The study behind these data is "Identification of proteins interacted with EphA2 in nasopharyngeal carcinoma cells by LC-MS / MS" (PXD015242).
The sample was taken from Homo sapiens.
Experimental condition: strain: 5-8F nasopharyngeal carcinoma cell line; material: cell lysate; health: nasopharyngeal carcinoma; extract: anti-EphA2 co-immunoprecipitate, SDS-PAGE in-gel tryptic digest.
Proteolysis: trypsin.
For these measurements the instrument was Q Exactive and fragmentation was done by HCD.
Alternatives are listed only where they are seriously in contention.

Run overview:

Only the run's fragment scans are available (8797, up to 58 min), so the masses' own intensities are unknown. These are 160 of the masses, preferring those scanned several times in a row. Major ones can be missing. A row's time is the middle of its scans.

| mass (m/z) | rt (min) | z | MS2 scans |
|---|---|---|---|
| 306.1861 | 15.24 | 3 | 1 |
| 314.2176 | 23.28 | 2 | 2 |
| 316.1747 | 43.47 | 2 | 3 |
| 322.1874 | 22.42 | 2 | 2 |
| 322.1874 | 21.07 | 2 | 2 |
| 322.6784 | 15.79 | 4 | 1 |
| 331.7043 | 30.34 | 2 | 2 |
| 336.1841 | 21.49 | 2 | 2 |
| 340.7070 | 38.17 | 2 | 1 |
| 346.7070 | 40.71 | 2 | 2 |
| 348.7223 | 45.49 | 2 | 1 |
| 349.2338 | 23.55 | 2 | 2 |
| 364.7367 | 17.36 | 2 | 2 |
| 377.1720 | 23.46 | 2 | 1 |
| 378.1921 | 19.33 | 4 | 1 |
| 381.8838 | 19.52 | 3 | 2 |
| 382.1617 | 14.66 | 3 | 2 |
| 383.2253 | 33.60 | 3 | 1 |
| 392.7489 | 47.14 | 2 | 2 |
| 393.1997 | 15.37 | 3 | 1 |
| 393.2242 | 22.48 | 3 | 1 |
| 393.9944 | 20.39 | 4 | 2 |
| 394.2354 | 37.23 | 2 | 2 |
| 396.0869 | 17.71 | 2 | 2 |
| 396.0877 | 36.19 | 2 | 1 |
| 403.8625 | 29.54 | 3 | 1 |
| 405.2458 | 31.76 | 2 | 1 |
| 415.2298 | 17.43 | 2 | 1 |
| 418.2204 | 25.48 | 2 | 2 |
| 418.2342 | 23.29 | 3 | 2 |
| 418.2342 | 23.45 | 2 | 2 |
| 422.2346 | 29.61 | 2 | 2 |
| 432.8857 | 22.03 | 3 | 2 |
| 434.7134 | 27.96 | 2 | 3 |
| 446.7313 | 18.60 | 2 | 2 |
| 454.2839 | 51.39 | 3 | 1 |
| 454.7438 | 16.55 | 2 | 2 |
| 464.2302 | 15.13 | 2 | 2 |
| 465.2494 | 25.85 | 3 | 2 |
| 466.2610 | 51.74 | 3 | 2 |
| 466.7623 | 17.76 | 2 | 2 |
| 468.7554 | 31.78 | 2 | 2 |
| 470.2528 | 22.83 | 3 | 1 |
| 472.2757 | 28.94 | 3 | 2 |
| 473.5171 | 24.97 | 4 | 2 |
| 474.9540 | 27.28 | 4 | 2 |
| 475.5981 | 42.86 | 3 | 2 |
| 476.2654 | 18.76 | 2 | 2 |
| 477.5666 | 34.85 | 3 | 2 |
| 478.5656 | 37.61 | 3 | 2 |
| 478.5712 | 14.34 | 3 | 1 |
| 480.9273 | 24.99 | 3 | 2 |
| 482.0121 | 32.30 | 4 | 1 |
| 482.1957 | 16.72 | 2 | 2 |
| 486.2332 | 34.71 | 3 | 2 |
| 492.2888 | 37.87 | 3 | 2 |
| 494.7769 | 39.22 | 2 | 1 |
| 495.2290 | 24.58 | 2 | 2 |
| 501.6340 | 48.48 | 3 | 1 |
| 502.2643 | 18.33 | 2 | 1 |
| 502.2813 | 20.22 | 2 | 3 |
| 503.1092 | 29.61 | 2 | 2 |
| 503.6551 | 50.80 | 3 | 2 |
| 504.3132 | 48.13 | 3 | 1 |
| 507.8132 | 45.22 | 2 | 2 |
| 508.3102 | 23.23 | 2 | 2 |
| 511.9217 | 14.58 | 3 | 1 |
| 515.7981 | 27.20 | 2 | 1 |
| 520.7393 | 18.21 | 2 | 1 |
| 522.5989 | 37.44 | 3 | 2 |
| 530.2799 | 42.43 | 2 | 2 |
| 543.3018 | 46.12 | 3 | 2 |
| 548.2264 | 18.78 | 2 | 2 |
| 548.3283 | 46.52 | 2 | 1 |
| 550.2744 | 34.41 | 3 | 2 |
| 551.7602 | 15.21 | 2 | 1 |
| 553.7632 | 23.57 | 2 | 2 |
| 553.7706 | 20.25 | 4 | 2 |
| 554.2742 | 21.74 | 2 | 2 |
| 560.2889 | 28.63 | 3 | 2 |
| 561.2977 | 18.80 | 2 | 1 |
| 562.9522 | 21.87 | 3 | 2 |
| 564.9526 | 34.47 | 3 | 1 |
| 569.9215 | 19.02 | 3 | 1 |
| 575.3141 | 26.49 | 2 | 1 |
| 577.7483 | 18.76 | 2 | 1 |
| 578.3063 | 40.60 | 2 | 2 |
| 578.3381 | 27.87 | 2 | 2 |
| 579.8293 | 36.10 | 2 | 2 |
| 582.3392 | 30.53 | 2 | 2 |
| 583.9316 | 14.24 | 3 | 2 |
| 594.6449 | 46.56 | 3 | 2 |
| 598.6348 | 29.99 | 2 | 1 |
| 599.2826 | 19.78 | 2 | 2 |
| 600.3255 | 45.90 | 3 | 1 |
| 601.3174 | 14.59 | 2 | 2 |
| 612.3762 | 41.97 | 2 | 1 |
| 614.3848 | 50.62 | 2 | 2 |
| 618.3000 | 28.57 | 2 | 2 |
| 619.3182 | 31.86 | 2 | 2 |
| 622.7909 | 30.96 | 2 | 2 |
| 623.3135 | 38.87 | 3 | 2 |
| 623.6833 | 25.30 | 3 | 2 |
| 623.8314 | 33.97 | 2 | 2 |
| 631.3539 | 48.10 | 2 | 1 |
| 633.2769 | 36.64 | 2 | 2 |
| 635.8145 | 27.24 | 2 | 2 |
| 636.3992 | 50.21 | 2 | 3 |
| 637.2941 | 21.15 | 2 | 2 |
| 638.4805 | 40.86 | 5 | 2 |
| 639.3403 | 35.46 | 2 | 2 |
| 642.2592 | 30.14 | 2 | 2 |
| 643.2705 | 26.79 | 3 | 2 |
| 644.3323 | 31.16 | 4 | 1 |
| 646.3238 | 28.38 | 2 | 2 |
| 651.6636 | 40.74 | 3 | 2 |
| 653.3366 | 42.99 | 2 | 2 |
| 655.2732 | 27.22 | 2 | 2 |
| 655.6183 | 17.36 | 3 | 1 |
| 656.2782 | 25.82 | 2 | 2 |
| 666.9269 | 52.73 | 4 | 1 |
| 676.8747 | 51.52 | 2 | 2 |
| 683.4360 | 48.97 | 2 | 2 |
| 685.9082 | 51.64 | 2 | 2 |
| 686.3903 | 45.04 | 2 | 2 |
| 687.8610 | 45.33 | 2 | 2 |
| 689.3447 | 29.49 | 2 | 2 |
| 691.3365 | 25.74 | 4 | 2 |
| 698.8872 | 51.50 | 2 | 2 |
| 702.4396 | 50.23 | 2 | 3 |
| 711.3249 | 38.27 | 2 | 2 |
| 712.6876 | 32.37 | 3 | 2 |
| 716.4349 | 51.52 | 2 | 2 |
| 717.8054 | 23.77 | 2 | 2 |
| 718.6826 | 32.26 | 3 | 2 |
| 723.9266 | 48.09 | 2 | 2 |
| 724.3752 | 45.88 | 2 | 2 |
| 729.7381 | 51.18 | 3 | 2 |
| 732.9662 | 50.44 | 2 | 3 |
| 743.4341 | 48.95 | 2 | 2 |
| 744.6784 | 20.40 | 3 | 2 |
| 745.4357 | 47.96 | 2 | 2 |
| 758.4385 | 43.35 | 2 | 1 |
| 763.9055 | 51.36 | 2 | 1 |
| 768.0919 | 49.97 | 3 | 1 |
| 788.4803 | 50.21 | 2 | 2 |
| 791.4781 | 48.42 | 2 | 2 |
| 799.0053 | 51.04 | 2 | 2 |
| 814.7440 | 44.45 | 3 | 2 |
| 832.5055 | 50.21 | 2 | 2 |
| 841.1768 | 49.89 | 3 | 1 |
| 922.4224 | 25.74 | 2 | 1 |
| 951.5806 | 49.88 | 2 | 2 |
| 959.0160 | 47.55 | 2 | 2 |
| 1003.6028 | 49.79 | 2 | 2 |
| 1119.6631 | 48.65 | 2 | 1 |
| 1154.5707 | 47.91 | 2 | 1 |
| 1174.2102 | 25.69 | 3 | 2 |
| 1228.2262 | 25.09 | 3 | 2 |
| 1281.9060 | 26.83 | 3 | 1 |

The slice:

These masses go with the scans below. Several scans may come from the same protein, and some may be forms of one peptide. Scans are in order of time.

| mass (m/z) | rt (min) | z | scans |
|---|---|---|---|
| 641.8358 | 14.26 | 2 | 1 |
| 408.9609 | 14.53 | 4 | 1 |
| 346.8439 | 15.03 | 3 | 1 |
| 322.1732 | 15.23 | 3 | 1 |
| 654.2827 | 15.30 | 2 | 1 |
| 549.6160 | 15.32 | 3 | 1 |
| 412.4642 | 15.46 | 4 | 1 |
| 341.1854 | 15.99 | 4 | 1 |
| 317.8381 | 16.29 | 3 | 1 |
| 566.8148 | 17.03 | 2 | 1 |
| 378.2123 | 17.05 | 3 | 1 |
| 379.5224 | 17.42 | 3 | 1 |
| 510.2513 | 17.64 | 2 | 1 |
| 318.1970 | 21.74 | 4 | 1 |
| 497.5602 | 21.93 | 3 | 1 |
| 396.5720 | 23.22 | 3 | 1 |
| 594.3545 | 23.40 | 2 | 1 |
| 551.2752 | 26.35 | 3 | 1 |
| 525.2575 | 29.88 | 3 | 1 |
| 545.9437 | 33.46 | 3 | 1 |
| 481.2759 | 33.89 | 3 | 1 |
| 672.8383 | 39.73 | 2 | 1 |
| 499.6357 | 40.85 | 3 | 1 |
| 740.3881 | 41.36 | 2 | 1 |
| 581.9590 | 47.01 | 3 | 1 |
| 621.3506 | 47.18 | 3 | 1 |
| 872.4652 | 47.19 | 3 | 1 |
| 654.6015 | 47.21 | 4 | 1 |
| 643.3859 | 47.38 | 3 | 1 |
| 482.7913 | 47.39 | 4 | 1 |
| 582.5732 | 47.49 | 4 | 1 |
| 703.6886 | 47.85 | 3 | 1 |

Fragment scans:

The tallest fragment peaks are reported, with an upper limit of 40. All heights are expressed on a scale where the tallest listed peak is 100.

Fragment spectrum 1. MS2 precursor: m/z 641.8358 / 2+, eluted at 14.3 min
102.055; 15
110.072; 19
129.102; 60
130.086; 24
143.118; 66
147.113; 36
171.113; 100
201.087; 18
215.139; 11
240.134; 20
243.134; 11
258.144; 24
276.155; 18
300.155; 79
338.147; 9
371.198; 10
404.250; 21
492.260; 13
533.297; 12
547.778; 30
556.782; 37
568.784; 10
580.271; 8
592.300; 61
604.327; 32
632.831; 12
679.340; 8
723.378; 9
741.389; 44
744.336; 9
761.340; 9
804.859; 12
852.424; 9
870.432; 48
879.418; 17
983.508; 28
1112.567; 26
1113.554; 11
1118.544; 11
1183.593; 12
Labelled peaks:
mz,ion
147.11,y(1)
276.16,y(2)
404.25,y(3)
533.30,y(4)
604.33,y(5)
741.39,y(6)
371.20,y(6) 2+
870.43,y(7)
983.51,y(8)
492.26,y(8) 2+
1112.57,y(9)
556.78,y(9) 2+
1183.59,y(10)
592.30,y(10) 2+
171.11,b(2)
300.16,b(3)
679.34,b(6)
879.42,b(8)
568.78,b(10) 2+
129.10,y(1)-H2O
130.09,y(1)-NH3
258.14,y(2)-H2O
723.38,y(6)-H2O
852.42,y(7)-H2O
547.78,y(9)-H2O 2+
1118.54,b(10)-H2O
143.12,a(2)
632.83,p-H2O 2+
201.09,AE internal
215.14,EI-CO internal
243.13,EI internal
338.15,EHA internal
102.06,imm E
110.07,imm H
Best match: VAEIEHAEKEK
Assignment confidence: confident
From: T-complex protein 1 subunit beta (CCT2, P78371)

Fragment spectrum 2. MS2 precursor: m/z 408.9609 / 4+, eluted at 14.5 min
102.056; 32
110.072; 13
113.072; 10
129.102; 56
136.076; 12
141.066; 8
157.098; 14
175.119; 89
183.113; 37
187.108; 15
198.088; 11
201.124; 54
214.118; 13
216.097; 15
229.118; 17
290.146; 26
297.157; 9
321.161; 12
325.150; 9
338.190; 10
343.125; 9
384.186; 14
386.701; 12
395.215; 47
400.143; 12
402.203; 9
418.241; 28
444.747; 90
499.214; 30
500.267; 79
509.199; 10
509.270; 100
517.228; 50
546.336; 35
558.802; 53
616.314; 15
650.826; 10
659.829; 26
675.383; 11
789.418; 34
Labelled peaks:
mz,ion
175.12,y(1)
290.15,y(2)
418.24,y(3)
546.34,y(4)
675.38,y(5)
338.19,y(5) 2+
789.42,y(6)
395.22,y(6) 2+
444.75,y(7) 2+
509.27,y(8) 2+
558.80,y(9) 2+
616.31,y(10) 2+
659.83,y(11) 2+
157.10,b(2)
214.12,b(3)
402.20,b(5)
517.23,b(6)
386.70,y(6)-NH3 2+
500.27,y(8)-H2O 2+
650.83,y(11)-H2O 2+
297.16,b(4)-H2O
384.19,b(5)-H2O
499.21,b(6)-H2O
129.10,a(2)
198.09,GGT-H2O internal
201.12,VE-CO internal
216.10,GGT internal
229.12,VE internal
102.06,imm E
Best match: VGGTSDVEVNEKKDR
Assignment confidence: confident
From: 60 kDa heat shock protein, mitochondrial (HSPD1, P10809)

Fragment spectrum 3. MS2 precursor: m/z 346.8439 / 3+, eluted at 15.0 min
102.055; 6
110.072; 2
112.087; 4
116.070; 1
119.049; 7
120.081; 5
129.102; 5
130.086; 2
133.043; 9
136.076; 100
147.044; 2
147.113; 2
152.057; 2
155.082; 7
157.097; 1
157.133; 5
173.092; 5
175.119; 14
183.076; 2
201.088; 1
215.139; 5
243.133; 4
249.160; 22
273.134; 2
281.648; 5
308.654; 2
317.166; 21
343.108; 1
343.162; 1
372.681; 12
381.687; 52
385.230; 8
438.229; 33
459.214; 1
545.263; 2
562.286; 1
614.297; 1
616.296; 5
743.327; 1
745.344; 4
Labelled peaks:
mz,ion
175.12,y(1)
562.29,y(4)
281.65,y(4) 2+
317.17,y(5) 2+
381.69,y(6) 2+
438.23,y(7) 2+
385.23,y(3)-NH3
545.26,y(4)-NH3
273.13,y(4)-NH3 2+
616.30,y(5)-NH3
308.65,y(5)-NH3 2+
745.34,y(6)-NH3
372.68,y(6)-H2O 2+
249.16,a(2)
173.09,EA-CO internal
183.08,EA-H2O internal
201.09,EA internal
215.14,IE-CO internal
243.13,IE internal
459.21,AC(+57.02)AR internal
102.06,imm E
112.09,imm R-NH3
133.04,imm C(cam)
136.08,imm Y
Best match: YIEAC(+57.02)ARR
Assignment confidence: confident
From: UDP-glucose 6-dehydrogenase (UGDH, O60701)

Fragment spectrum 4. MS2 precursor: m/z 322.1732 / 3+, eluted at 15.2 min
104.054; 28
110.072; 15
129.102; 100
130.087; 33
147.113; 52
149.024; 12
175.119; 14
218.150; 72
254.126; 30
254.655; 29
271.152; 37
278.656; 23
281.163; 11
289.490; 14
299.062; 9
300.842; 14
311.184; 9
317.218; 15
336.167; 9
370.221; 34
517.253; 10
Labelled peaks:
mz,ion
147.11,y(1)
218.15,y(2)
317.22,y(3)
271.15,b(2)
370.22,b(3)
517.25,b(4)
129.10,y(1)-H2O
130.09,y(1)-NH3
254.13,b(2)-NH3
300.84,p-CH4SO 3+
104.05,imm M
Best match: NRVM(+15.99)MVAK
Assignment confidence: leaning
Alternative assignments: NRVMM(+15.99)VAK (doubtful)
From: Protein disulfide-isomerase A3 (PDIA3, P30101)

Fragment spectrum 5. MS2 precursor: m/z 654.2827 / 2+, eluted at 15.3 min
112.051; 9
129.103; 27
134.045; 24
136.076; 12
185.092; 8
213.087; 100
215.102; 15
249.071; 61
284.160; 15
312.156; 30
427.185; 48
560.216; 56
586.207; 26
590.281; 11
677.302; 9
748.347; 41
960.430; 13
Labelled peaks:
mz,ion
134.05,y(1)
249.07,y(2)
560.22,y(5)
590.28,b(6)
677.30,b(7)
748.35,b(8)
960.43,b(10)
185.09,PD-CO internal
213.09,PD internal
215.10,DV internal
312.16,PDV internal
427.19,PDVD internal
Best match: TDKSSASAPDVDD
Assignment confidence: confident
From: SERPINE1 mRNA-binding protein 1 (SERBP1, Q8NC51)

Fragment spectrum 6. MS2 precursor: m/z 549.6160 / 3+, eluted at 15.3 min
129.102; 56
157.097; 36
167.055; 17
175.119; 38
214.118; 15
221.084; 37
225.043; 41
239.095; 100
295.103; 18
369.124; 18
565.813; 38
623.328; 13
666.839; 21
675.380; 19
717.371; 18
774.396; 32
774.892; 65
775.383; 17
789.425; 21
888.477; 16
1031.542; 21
Compared with scan 2, the neutral mass is about 14.01 Da heavier. Shared peaks include that scan's b(2), b(3), y(1), y(5) and y(6). Shifted by that mass, divided by the ion's charge: scan 2's y(9) 2+ to 565.81, y(10) 2+ to 623.33, y(11) 2+ to 666.84.
Labelled peaks:
mz,ion
175.12,y(1)
675.38,y(5)
789.43,y(6)
888.48,y(7)
1031.54,y(8)
565.81,y(9) 2+
623.33,y(10) 2+
666.84,y(11) 2+
717.37,y(12) 2+
774.40,y(14) 2+
157.10,b(2)
214.12,b(3)
129.10,a(2)
Best match: VGGTSDVE(+14.02)VNEKKDR
Assignment confidence: fairly confident
From: 60 kDa heat shock protein, mitochondrial (HSPD1, P10809)

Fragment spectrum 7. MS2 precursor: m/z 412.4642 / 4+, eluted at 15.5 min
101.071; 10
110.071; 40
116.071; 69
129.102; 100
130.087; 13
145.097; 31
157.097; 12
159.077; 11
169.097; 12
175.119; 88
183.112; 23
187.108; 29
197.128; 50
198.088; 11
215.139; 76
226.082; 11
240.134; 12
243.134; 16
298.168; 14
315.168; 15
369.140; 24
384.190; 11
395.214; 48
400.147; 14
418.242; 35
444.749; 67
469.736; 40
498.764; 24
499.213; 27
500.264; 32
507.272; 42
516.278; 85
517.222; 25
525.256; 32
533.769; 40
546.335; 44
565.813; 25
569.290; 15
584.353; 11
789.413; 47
The same neutral mass as scan 6, at another charge and at about the same time. The peaks in common include scan 6's b(2), y(1) and y(9) 2+.
Labelled peaks:
mz,ion
175.12,y(1)
418.24,y(3)
546.34,y(4)
395.21,y(6) 2+
444.75,y(7) 2+
516.28,y(8) 2+
565.81,y(9) 2+
157.10,b(2)
315.17,b(4)
517.22,b(6)
507.27,y(8)-H2O 2+
384.19,b(5)-H2O
499.21,b(6)-H2O
129.10,a(2)
159.08,GT internal
215.14,VE(+14.02)-CO internal
243.13,VE(+14.02) internal
Best match: VGGTSDVE(+14.02)VNEKKDR
Assignment confidence: fairly confident
From: 60 kDa heat shock protein, mitochondrial (HSPD1, P10809)

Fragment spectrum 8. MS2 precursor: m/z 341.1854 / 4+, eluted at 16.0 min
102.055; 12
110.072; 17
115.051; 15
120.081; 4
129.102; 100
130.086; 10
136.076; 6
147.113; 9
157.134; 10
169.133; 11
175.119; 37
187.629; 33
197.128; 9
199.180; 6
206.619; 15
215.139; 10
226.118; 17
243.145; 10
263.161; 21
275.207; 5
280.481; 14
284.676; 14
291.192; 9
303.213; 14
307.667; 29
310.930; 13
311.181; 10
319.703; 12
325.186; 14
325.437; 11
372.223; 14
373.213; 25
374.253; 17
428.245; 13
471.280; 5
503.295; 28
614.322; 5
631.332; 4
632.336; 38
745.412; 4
Labelled peaks:
mz,ion
175.12,y(1)
303.21,y(2)
374.25,y(3)
187.63,y(3) 2+
503.30,y(4)
632.34,y(5)
745.41,y(6)
373.21,y(6) 2+
115.05,b(2)
243.15,y(4)-H2O 2+
614.32,y(5)-H2O
307.67,y(5)-H2O 2+
325.19,p-CH4SO 4+
102.06,imm E
325.44,p-CH4SO 4+ M+1
Best match: GGNKM(+15.99)IIEEAKR
Assignment confidence: confident
From: T-complex protein 1 subunit epsilon (CCT5, P48643)

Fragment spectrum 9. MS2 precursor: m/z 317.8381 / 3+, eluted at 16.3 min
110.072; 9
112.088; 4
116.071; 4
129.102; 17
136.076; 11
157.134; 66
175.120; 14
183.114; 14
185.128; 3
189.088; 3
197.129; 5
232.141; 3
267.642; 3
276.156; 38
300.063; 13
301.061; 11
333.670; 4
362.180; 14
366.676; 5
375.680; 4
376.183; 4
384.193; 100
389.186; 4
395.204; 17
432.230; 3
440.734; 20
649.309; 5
Labelled peaks:
mz,ion
175.12,y(1)
232.14,y(2)
395.20,y(3)
276.16,y(4) 2+
333.67,y(5) 2+
384.19,y(6) 2+
440.73,y(7) 2+
185.13,b(2)
267.64,y(4)-NH3 2+
649.31,y(5)-NH3
375.68,y(6)-NH3 2+
157.13,a(2)
112.09,imm R-NH3
136.08,imm Y
Best match: AITDRYGR
Assignment confidence: confident
From: NAD-dependent malic enzyme, mitochondrial (ME2, P23368)

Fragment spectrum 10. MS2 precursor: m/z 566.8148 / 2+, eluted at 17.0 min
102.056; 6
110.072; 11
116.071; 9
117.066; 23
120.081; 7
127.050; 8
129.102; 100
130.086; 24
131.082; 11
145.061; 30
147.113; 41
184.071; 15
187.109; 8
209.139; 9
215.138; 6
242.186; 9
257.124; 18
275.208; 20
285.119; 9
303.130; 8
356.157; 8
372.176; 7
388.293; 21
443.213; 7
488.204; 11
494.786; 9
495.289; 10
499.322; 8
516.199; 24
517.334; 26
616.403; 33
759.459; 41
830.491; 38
Labelled peaks:
mz,ion
147.11,y(1)
275.21,y(2)
388.29,y(3)
517.33,y(4)
616.40,y(5)
759.46,y(6)
830.49,y(7)
494.79,y(9) 2+
145.06,b(2)
303.13,b(4)
129.10,y(1)-H2O
130.09,y(1)-NH3
499.32,y(4)-H2O
127.05,b(2)-H2O
184.07,b(3)-H2O
285.12,b(4)-H2O
356.16,b(5)-H2O
117.07,a(2)
242.19,LK internal
372.18,E(+14.02)VE internal
443.21,AE(+14.02)VE internal
102.06,imm E
495.29,y(9) 2+ M+1
Best match: GSGTAE(+14.02)VELKK
Assignment confidence: fairly confident
From: Pyruvate kinase PKM (PKM, P14618)

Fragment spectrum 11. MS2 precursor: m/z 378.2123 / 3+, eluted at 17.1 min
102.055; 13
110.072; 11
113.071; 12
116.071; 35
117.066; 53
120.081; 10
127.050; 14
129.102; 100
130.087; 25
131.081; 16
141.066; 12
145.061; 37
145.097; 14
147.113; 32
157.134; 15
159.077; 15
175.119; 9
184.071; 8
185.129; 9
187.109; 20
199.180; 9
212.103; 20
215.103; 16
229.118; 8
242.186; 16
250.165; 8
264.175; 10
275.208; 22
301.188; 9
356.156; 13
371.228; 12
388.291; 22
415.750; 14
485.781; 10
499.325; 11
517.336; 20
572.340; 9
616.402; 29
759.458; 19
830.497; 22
The same neutral mass as scan 10, at another charge and at about the same time. Recurring here: that scan's b(2), y(1), y(2), y(3), y(4), y(5), y(6) and y(7).
Labelled peaks:
mz,ion
147.11,y(1)
275.21,y(2)
388.29,y(3)
517.34,y(4)
616.40,y(5)
759.46,y(6)
830.50,y(7)
415.75,y(7) 2+
145.06,b(2)
129.10,y(1)-H2O
130.09,y(1)-NH3
499.33,y(4)-H2O
250.17,y(4)-H2O 2+
371.23,y(6)-H2O 2+
485.78,y(9)-H2O 2+
127.05,b(2)-H2O
184.07,b(3)-H2O
356.16,b(5)-H2O
117.07,a(2)
131.08,GT-CO internal
141.07,GT-H2O internal
159.08,GT internal
187.11,AE(+14.02)-CO internal
215.10,AE(+14.02) internal
229.12,VE internal
242.19,LK internal
102.06,imm E
Best match: GSGTAE(+14.02)VELKK
Assignment confidence: fairly confident
From: Pyruvate kinase PKM (PKM, P14618)

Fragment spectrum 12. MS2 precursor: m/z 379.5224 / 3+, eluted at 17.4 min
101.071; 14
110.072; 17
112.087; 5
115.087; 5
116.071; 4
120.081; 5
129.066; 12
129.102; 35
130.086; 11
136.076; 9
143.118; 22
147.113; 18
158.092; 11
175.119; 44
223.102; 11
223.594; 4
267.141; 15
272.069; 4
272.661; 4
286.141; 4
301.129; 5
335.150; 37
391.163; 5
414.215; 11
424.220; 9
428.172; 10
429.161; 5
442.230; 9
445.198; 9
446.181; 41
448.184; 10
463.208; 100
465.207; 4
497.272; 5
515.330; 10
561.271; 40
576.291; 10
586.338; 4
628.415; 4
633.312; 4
Labelled peaks:
mz,ion
175.12,y(1)
335.15,y(2)
463.21,y(3)
576.29,y(4)
633.31,y(5)
391.16,b(3)
561.27,b(5)
158.09,y(1)-NH3
445.20,y(3)-H2O
446.18,y(3)-NH3
223.59,y(3)-NH3 2+
497.27,b(5)-CH4SO
286.14,DLG internal
101.07,imm Q
112.09,imm R-NH3
Best match: M(+15.99)KDLGIQC(+57.02)R
Assignment confidence: confident
From: Elongator complex protein 3 (ELP3, Q9H9T3)

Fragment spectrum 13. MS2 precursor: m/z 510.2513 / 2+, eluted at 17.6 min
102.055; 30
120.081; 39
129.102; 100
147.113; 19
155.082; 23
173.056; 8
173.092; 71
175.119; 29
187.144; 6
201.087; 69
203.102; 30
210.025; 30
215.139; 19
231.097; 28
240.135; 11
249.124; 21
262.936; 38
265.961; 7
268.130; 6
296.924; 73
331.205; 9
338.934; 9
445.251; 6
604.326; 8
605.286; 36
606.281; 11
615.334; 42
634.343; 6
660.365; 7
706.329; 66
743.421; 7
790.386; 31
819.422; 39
Labelled peaks:
mz,ion
175.12,y(1)
331.21,y(3)
445.25,y(4)
605.29,y(5)
706.33,y(6)
819.42,y(7)
201.09,b(2)
173.09,a(2)
102.06,imm E
Best match: AELTC(+57.02)NGVR
Assignment confidence: confident
From: Box C/D snoRNA protein 1 (ZNHIT6, Q9NWK9)

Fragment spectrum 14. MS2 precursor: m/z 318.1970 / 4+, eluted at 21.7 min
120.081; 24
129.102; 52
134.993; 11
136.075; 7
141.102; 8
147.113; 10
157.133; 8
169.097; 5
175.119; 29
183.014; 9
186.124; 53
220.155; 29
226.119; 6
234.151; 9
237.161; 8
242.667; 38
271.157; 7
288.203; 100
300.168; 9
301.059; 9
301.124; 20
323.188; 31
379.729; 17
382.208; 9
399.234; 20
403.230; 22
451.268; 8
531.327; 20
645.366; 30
Labelled peaks:
mz,ion
175.12,y(1)
288.20,y(2)
403.23,y(3)
531.33,y(4)
645.37,y(5)
323.19,y(5) 2+
379.73,y(6) 2+
186.12,b(2)
300.17,b(3)
399.23,b(4)
169.10,b(2)-NH3
382.21,b(4)-NH3
Best match: GKNVLINKDIR
Assignment confidence: confident
From: Calreticulin (CALR, P27797)

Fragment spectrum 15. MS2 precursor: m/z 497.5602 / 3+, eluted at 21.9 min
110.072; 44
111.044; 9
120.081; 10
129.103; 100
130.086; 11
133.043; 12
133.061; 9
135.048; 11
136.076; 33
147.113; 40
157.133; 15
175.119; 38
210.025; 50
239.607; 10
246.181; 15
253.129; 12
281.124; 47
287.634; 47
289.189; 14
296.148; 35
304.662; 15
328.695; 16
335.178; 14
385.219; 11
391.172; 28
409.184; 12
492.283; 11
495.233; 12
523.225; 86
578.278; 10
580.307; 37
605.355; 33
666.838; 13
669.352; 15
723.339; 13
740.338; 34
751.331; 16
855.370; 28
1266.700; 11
Labelled peaks:
mz,ion
147.11,y(1)
246.18,y(2)
580.31,y(6)
740.34,y(7)
855.37,y(8)
281.12,b(2)
409.18,b(3)
523.23,b(4)
751.33,b(6)
129.10,y(1)-H2O
130.09,y(1)-NH3
391.17,b(3)-H2O
253.13,a(2)
495.23,a(4)
723.34,a(6)
110.07,imm H
133.04,imm C(cam)
136.08,imm Y
Best match: HE(+14.02)QNIDC(+57.02)GGGYVK
Assignment confidence: fairly confident
From: Calreticulin (CALR, P27797)

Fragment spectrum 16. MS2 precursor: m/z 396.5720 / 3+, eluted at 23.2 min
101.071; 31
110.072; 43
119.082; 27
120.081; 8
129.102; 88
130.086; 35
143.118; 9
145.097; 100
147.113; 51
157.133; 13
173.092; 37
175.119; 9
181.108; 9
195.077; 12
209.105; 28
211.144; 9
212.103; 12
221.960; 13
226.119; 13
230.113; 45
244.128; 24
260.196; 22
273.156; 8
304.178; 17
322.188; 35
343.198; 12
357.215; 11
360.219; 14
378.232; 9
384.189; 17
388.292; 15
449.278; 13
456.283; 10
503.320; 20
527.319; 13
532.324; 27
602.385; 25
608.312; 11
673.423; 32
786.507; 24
Labelled peaks:
mz,ion
147.11,y(1)
260.20,y(2)
388.29,y(3)
503.32,y(4)
602.39,y(5)
673.42,y(6)
786.51,y(7)
173.09,b(2)
129.10,y(1)-H2O
130.09,y(1)-NH3
449.28,y(8)-NH3 2+
384.19,b(4)-H2O
145.10,a(2)
212.10,TQ-H2O internal
230.11,TQ internal
244.13,N(+0.98)K internal
343.20,TQL internal
357.22,N(+0.98)KI internal
456.28,VN(+0.98)KI internal
101.07,imm Q
Best match: TATQLAVN(+0.98)KIK
Assignment confidence: confident
From: T-complex protein 1 subunit eta (CCT7, Q99832)

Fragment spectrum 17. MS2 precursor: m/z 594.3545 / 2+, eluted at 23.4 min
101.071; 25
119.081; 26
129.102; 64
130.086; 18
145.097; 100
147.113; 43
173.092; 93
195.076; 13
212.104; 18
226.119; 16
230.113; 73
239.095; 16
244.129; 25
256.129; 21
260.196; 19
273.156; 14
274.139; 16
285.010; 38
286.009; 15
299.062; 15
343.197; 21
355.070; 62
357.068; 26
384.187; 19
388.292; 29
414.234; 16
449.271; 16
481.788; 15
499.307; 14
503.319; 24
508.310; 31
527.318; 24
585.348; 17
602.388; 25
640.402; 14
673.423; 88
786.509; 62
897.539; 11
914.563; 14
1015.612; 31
The same neutral mass as scan 16, at another charge and at about the same time. The peaks in common include scan 16's b(2), y(1), y(2), y(3), y(4), y(5), y(6) and y(7).
Labelled peaks:
mz,ion
147.11,y(1)
260.20,y(2)
388.29,y(3)
503.32,y(4)
602.39,y(5)
673.42,y(6)
786.51,y(7)
914.56,y(8)
1015.61,y(9)
508.31,y(9) 2+
173.09,b(2)
274.14,b(3)
129.10,y(1)-H2O
130.09,y(1)-NH3
897.54,y(8)-NH3
449.27,y(8)-NH3 2+
499.31,y(9)-H2O 2+
256.13,b(3)-H2O
384.19,b(4)-H2O
145.10,a(2)
585.35,p-H2O 2+
212.10,TQ-H2O internal
230.11,TQ internal
244.13,N(+0.98)K internal
343.20,TQL internal
414.23,ATQL internal
101.07,imm Q
Best match: TATQLAVN(+0.98)KIK
Assignment confidence: confident
From: T-complex protein 1 subunit eta (CCT7, Q99832)

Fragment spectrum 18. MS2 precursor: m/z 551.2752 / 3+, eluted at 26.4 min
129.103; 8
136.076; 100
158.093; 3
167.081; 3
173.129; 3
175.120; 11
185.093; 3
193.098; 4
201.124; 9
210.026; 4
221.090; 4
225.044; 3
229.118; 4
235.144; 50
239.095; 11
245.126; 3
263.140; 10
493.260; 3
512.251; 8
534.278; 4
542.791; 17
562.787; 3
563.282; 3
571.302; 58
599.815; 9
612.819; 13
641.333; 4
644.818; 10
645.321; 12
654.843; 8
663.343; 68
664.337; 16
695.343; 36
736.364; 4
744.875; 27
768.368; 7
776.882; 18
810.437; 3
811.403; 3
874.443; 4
Labelled peaks:
mz,ion
175.12,y(1)
542.79,y(9) 2+
571.30,y(10) 2+
644.82,y(11) 2+
695.34,y(12) 2+
776.88,y(13) 2+
263.14,b(2)
158.09,y(1)-NH3
534.28,y(9)-NH3 2+
562.79,y(10)-NH3 2+
612.82,y(11)-CH4SO 2+
663.34,y(12)-CH4SO 2+
744.88,y(13)-CH4SO 2+
768.37,y(13)-NH3 2+
245.13,b(2)-H2O
235.14,a(2)
173.13,LS-CO internal
201.12,LS internal
136.08,imm Y
645.32,y(11) 2+ M+1
Best match: VYTM(+15.99)GPPRE(+14.02)ELSSR
Assignment confidence: doubtful
Alternative assignments: VYTM(+15.99)GPPREE(+14.02)LSSR (doubtful); VYTM(+15.99)GPPR(+14.02)EELSSR (doubtful)

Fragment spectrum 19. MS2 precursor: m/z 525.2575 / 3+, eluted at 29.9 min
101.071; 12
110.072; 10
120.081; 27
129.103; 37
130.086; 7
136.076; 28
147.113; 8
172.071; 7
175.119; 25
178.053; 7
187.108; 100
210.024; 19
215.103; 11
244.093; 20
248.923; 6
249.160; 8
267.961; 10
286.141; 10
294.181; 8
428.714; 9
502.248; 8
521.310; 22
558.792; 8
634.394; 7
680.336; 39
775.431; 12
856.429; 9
Labelled peaks:
mz,ion
175.12,y(1)
856.43,y(6)
428.71,y(6) 2+
502.25,y(7) 2+
558.79,y(8) 2+
680.34,y(11) 2+
215.10,b(2)
286.14,b(3)
187.11,a(2)
244.09,AGD internal
101.07,imm Q
110.07,imm H
120.08,imm F
Best match: DVAGDIFHQQC(+57.02)KR
Assignment confidence: confident
From: Glucose-6-phosphate 1-dehydrogenase (G6PD, P11413)

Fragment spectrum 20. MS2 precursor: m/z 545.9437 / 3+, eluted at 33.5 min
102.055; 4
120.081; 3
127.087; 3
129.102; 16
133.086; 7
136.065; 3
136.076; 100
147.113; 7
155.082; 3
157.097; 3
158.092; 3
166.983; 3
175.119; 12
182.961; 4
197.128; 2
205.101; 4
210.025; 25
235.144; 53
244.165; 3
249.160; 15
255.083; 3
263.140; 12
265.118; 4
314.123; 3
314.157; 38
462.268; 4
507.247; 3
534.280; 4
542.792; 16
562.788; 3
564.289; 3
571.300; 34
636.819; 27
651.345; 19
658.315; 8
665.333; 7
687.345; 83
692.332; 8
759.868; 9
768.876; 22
Labelled peaks:
mz,ion
175.12,y(1)
462.27,y(4)
542.79,y(9) 2+
571.30,y(10) 2+
636.82,y(11) 2+
687.35,y(12) 2+
768.88,y(13) 2+
263.14,b(2)
158.09,y(1)-NH3
534.28,y(9)-NH3 2+
562.79,y(10)-NH3 2+
759.87,y(13)-H2O 2+
507.25,b(9)-H2O 2+
235.14,a(2)
127.09,GP-CO internal
155.08,GP internal
265.12,YT internal
102.06,imm E
136.08,imm Y
Best match: VYTMGPPREE(+14.02)LSSR
Assignment confidence: tentative
Alternative assignments: VYTMGPPRE(+14.02)ELSSR (tentative); VYTMGPPR(+14.02)EELSSR (doubtful)

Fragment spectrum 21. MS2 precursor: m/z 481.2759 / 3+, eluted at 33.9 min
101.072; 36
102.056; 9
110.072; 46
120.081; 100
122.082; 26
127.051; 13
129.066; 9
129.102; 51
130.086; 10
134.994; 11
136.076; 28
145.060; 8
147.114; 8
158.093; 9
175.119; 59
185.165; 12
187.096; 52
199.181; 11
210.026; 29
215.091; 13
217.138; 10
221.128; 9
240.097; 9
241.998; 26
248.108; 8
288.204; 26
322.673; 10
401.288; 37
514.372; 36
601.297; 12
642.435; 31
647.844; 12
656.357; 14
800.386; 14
Labelled peaks: no assignments
Best match: no reliable match

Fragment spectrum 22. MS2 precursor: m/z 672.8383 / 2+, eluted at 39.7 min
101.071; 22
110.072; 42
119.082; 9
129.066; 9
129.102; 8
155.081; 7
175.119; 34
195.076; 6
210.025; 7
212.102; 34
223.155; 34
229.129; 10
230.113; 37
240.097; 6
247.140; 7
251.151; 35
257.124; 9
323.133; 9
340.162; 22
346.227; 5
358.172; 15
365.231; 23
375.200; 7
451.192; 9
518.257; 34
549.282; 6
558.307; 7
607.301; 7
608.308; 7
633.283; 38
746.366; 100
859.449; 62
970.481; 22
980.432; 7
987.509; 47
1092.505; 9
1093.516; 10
Labelled peaks:
mz,ion
175.12,y(1)
518.26,y(4)
633.28,y(5)
746.37,y(6)
859.45,y(7)
987.51,y(8)
129.07,b(2)
230.11,b(3)
358.17,b(4)
970.48,y(8)-NH3
549.28,y(9)-H2O 2+
212.10,b(3)-H2O
340.16,b(4)-H2O
101.07,a(2)
229.13,QQ-CO internal
257.12,QQ internal
Best match: GATQQILDEAE(+14.02)R
Assignment confidence: leaning
Alternative assignments: GATQQILDE(+14.02)AER (doubtful)
From: T-complex protein 1 subunit beta (CCT2, P78371)

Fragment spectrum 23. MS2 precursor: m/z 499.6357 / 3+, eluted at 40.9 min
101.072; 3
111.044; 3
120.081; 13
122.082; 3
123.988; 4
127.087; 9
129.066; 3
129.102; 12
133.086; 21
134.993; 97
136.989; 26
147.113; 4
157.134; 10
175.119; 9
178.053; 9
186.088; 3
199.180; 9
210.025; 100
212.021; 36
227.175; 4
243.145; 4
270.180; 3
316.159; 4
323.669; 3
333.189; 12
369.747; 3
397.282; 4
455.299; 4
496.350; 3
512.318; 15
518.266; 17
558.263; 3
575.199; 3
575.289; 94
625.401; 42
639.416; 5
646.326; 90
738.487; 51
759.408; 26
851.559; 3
Labelled peaks:
mz,ion
175.12,y(1)
333.19,y(3)
518.27,y(5)
575.29,y(6)
646.33,y(7)
323.67,y(7) 2+
759.41,y(8)
243.15,b(2)
512.32,b(5)
625.40,b(6)
738.49,b(7)
369.75,b(7) 2+
316.16,y(3)-NH3
558.26,y(6)-NH3
129.07,AG internal
186.09,GQ internal
199.18,LL-CO internal
227.18,LL internal
270.18,VAV internal
397.28,AVLL internal
101.07,imm Q
Best match: NKVAVLLLAGGQGTR
Assignment confidence: confident
From: UDP-N-acetylhexosamine pyrophosphorylase (UAP1, Q16222) (or a close relative)

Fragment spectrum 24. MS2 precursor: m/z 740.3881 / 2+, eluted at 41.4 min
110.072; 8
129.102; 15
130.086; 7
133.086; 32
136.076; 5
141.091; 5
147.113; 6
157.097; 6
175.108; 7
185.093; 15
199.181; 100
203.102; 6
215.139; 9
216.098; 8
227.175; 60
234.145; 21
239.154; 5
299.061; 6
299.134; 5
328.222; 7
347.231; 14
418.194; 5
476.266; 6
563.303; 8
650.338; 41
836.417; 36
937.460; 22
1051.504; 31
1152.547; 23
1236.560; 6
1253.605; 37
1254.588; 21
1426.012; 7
Labelled peaks:
mz,ion
147.11,y(1)
234.15,y(2)
347.23,y(3)
476.27,y(4)
563.30,y(5)
650.34,y(6)
836.42,y(7)
937.46,y(8)
1051.50,y(9)
1152.55,y(10)
1253.61,y(11)
227.18,b(2)
328.22,b(3)
129.10,y(1)-H2O
130.09,y(1)-NH3
1236.56,y(11)-NH3
199.18,a(2)
175.11,TT-CO internal
185.09,TT-H2O internal
203.10,TT internal
215.14,LT internal
216.10,TN internal
418.19,TTNT internal
Best match: ILTTNTWSSELSK
Assignment confidence: confident
From: UDP-glucose 6-dehydrogenase (UGDH, O60701)

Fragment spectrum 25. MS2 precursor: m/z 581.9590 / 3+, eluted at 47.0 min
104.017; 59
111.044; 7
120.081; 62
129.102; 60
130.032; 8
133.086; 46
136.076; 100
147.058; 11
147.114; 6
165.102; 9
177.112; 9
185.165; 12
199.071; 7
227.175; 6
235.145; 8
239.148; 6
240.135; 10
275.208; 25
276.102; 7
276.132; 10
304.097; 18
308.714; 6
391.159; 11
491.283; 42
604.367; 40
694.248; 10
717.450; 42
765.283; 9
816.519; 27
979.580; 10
Labelled peaks:
mz,ion
147.11,y(1)
275.21,y(2)
491.28,y(4)
604.37,y(5)
717.45,y(6)
816.52,y(7)
979.58,y(8)
304.10,b(2)
694.25,b(5)
765.28,b(6)
129.10,y(1)-H2O
276.10,a(2)
227.18,LL internal
276.13,FQ internal
391.16,FQD internal
120.08,imm F
136.08,imm Y
Best match: C(+57.02)E(+14.02)FQDAYVLLSEKK
Assignment confidence: fairly confident
From: 60 kDa heat shock protein, mitochondrial (HSPD1, P10809)

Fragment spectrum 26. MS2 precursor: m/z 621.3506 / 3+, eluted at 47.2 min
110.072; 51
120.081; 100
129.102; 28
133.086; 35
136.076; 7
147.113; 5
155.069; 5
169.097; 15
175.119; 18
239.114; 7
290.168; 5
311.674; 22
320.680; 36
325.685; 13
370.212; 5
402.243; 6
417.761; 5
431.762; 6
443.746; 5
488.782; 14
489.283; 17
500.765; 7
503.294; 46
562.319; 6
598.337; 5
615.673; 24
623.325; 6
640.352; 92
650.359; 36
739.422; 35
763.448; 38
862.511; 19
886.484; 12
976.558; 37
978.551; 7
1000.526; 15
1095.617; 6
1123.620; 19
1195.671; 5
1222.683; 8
Labelled peaks:
mz,ion
175.12,y(1)
402.24,y(3)
503.29,y(4)
640.35,y(5)
320.68,y(5) 2+
739.42,y(6)
370.21,y(6) 2+
886.48,y(7)
443.75,y(7) 2+
1000.53,y(8)
500.77,y(8) 2+
169.10,b(2)
650.36,b(6)
325.69,b(6) 2+
763.45,b(7)
862.51,b(8)
431.76,b(8) 2+
976.56,b(9)
488.78,b(9) 2+
1123.62,b(10)
562.32,b(10) 2+
1222.68,b(11)
623.33,y(5)-NH3
311.67,y(5)-H2O 2+
1195.67,y(10)-NH3
598.34,y(10)-NH3 2+
615.67,p-NH3 3+
239.11,HT internal
110.07,imm H
120.08,imm F
489.28,b(9) 2+ M+1
Best match: APIRPDIVNFVHTNLR
Assignment confidence: confident
From: Large ribosomal subunit protein uL4 (RPL4, P36578)

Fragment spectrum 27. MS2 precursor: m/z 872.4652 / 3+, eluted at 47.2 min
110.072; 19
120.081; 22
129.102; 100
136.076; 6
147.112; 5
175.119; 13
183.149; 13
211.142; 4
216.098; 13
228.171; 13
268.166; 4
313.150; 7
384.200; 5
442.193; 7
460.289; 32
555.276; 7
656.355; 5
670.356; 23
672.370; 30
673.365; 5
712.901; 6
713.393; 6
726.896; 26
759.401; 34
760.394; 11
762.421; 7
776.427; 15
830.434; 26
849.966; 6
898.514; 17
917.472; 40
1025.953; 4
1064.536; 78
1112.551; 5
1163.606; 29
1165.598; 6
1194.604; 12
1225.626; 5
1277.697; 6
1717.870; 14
Labelled peaks: no assignments
Best match: no peptide assigned

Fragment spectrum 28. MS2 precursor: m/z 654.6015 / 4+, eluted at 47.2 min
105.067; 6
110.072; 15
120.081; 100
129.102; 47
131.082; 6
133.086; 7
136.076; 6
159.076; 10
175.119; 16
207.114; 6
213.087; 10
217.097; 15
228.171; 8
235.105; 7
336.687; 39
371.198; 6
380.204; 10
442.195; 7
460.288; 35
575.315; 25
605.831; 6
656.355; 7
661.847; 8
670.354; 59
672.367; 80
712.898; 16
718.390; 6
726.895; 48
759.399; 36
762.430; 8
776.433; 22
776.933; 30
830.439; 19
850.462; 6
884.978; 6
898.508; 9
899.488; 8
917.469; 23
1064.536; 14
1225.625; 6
Labelled peaks: no assignments
Best match: none found

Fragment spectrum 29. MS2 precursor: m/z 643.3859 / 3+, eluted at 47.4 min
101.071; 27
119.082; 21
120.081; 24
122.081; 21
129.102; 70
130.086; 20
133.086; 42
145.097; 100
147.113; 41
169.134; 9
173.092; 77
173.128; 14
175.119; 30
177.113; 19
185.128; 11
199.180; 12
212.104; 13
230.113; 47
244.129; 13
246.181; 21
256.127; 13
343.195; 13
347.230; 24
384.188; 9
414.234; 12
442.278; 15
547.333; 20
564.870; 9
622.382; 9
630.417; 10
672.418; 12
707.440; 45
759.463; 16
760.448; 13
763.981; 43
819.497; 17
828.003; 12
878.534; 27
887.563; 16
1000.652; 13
Compared with scan 17, this peptide measures about 740.44 Da heavier. Recurring here: that scan's b(2) and y(1). Moved by the same mass, divided by the ion's charge: scan 17's y(2) to 1000.65 (y(9) here), y(9) 2+ to 878.53 (y(16) 2+ here).
Labelled peaks:
mz,ion
147.11,y(1)
246.18,y(2)
347.23,y(3)
630.42,y(6)
759.46,y(7)
887.56,y(8)
1000.65,y(9)
564.87,y(10) 2+
622.38,y(11) 2+
707.44,y(13) 2+
763.98,y(14) 2+
828.00,y(15) 2+
878.53,y(16) 2+
173.09,b(2)
129.10,y(1)-H2O
130.09,y(1)-NH3
819.50,y(15)-NH3 2+
256.13,b(3)-H2O
384.19,b(4)-H2O
145.10,a(2)
185.13,LA internal
212.10,TQ-H2O internal
230.11,TQ internal
244.13,N(+0.98)K internal
343.20,TQL internal
414.23,ATQL internal
101.07,imm Q
Best match: TATQLAVN(+0.98)KIKEIAVTVK
Assignment confidence: confident
From: T-complex protein 1 subunit eta (CCT7, Q99832)

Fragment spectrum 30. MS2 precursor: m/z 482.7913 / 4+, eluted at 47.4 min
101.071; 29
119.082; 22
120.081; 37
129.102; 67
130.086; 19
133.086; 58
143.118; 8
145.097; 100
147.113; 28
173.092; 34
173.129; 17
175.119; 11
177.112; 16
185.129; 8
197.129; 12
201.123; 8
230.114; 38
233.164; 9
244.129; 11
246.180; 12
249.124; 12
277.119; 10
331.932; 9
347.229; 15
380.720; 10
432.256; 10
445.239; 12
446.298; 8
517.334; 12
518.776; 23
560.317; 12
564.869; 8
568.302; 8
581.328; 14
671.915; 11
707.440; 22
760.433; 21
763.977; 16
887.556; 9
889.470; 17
Same neutral mass as scan 29, in a different charge state and at about the same time. Recurring here: scan 29's b(2), y(1), y(2), y(3), y(8), y(10) 2+, y(13) 2+ and y(14) 2+.
Labelled peaks:
mz,ion
147.11,y(1)
246.18,y(2)
347.23,y(3)
446.30,y(4)
517.33,y(5)
887.56,y(8)
564.87,y(10) 2+
671.92,y(12) 2+
707.44,y(13) 2+
763.98,y(14) 2+
173.09,b(2)
129.10,y(1)-H2O
130.09,y(1)-NH3
568.30,b(6)-H2O
145.10,a(2)
101.07,imm Q
Best match: TATQLAVN(+0.98)KIKEIAVTVK
Assignment confidence: fairly confident
From: T-complex protein 1 subunit eta (CCT7, Q99832)

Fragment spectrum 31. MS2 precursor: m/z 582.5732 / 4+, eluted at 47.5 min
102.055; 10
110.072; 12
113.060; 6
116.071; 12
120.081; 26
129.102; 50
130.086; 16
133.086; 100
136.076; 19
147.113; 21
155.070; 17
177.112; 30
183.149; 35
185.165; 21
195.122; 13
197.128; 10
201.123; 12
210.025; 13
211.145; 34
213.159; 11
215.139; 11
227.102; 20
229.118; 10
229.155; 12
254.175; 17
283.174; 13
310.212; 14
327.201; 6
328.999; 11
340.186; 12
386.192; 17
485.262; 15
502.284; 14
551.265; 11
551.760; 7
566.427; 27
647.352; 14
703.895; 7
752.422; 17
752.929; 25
Labelled peaks:
mz,ion
147.11,y(1)
647.35,y(11) 2+
703.90,y(12) 2+
752.42,y(13) 2+
386.19,b(3)
485.26,b(4)
129.10,y(1)-H2O
130.09,y(1)-NH3
229.16,a(2)
102.06,imm E
136.08,imm Y
752.93,y(13) 2+ M+1
Best match: IE(+14.02)EVPELPLVVEDKVEGYKK
Assignment confidence: doubtful
Alternative assignments: IEE(+14.02)VPELPLVVEDKVEGYKK (doubtful)
From: Large ribosomal subunit protein uL4 (RPL4, P36578), if the peptide is right

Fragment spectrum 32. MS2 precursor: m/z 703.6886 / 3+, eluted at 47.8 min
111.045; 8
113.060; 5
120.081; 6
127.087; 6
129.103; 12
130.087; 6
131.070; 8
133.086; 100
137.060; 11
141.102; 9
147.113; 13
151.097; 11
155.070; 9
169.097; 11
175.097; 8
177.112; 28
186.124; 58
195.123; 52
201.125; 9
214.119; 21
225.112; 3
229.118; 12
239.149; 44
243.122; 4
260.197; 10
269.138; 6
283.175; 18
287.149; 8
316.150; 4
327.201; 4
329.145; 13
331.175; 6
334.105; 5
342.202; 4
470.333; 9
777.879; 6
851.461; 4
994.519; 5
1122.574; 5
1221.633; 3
Labelled peaks:
mz,ion
147.11,y(1)
260.20,y(2)
470.33,y(4)
851.46,y(7)
994.52,y(8)
1122.57,y(9)
777.88,y(13) 2+
214.12,b(2)
329.15,b(3)
129.10,y(1)-H2O
130.09,y(1)-NH3
186.12,a(2)
316.15,LSD internal
334.11,SDM internal
342.20,DLL internal
Best match: NVDLLSDMVQE(+14.02)HDEPILK
Assignment confidence: fairly confident
From: Nucleosome assembly protein 1-like 1 (NAP1L1, P55209)

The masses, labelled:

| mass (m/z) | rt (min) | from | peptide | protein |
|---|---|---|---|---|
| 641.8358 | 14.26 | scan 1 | VAEIEHAEKEK | CCT2 |
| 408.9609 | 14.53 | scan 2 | VGGTSDVEVNEKKDR | HSPD1 |
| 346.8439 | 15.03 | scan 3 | YIEAC(+57.02)ARR | UGDH |
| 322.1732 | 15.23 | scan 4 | NRVM(+15.99)MVAK (site uncertain) | PDIA3 |
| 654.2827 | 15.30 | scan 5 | TDKSSASAPDVDD | SERBP1 |
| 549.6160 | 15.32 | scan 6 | VGGTSDVE(+14.02)VNEKKDR | HSPD1 |
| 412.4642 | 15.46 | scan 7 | VGGTSDVE(+14.02)VNEKKDR | HSPD1 |
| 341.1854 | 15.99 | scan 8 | GGNKM(+15.99)IIEEAKR | CCT5 |
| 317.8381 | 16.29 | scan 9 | AITDRYGR | ME2 |
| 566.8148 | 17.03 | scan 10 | GSGTAE(+14.02)VELKK | PKM |
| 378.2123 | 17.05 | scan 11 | GSGTAE(+14.02)VELKK | PKM |
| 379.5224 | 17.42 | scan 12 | M(+15.99)KDLGIQC(+57.02)R | ELP3 |
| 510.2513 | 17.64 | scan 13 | AELTC(+57.02)NGVR | ZNHIT6 |
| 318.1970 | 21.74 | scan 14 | GKNVLINKDIR | CALR |
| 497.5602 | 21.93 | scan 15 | HE(+14.02)QNIDC(+57.02)GGGYVK | CALR |
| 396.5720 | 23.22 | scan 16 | TATQLAVN(+0.98)KIK | CCT7 |
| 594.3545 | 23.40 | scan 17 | TATQLAVN(+0.98)KIK | CCT7 |
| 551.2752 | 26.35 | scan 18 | VYTM(+15.99)GPPRE(+14.02)ELSSR (only a guess) | - |
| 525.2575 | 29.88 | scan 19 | DVAGDIFHQQC(+57.02)KR | G6PD |
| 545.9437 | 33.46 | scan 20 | VYTMGPPREE(+14.02)LSSR (site uncertain) | - |
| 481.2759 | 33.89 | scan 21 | no label | - |
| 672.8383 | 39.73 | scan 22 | GATQQILDEAE(+14.02)R (site uncertain) | CCT2 |
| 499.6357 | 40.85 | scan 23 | NKVAVLLLAGGQGTR | UAP1 (or a close relative) |
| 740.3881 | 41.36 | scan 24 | ILTTNTWSSELSK | UGDH |
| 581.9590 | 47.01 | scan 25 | C(+57.02)E(+14.02)FQDAYVLLSEKK | HSPD1 |
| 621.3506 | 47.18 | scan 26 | APIRPDIVNFVHTNLR | RPL4 |
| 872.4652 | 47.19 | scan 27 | no label | - |
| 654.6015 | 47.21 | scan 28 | no label | - |
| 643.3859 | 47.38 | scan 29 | TATQLAVN(+0.98)KIKEIAVTVK | CCT7 |
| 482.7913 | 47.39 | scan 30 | TATQLAVN(+0.98)KIKEIAVTVK | CCT7 |
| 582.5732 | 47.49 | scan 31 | IE(+14.02)EVPELPLVVEDKVEGYKK (only a guess) | RPL4, if the peptide is right |
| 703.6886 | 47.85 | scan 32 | NVDLLSDMVQE(+14.02)HDEPILK | NAP1L1 |

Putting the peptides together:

- Scans 1 and 22: 2 peptides of T-complex protein 1 subunit beta (CCT2, P78371). These scans cover residues 264-274 and 377-388 of its 535 residues.
- Scans 2, 6, 7 and 25: 2 peptides of 60 kDa heat shock protein, mitochondrial (HSPD1, P10809). These scans cover residues 237-250 and 406-420 of its 573 residues.
- Scans 3 and 24: 2 peptides of UDP-glucose 6-dehydrogenase (UGDH, O60701). These scans cover residues 108-115 and 208-220 of its 494 residues.
- Scans 14 and 15: 2 peptides of Calreticulin (CALR, P27797). These scans cover residues 99-111 and 152-162 of its 417 residues.
- Scans 16, 17, 29 and 30: 2 peptides of T-complex protein 1 subunit eta (CCT7, Q99832). These scans cover residues 127-144 of its 543 residues.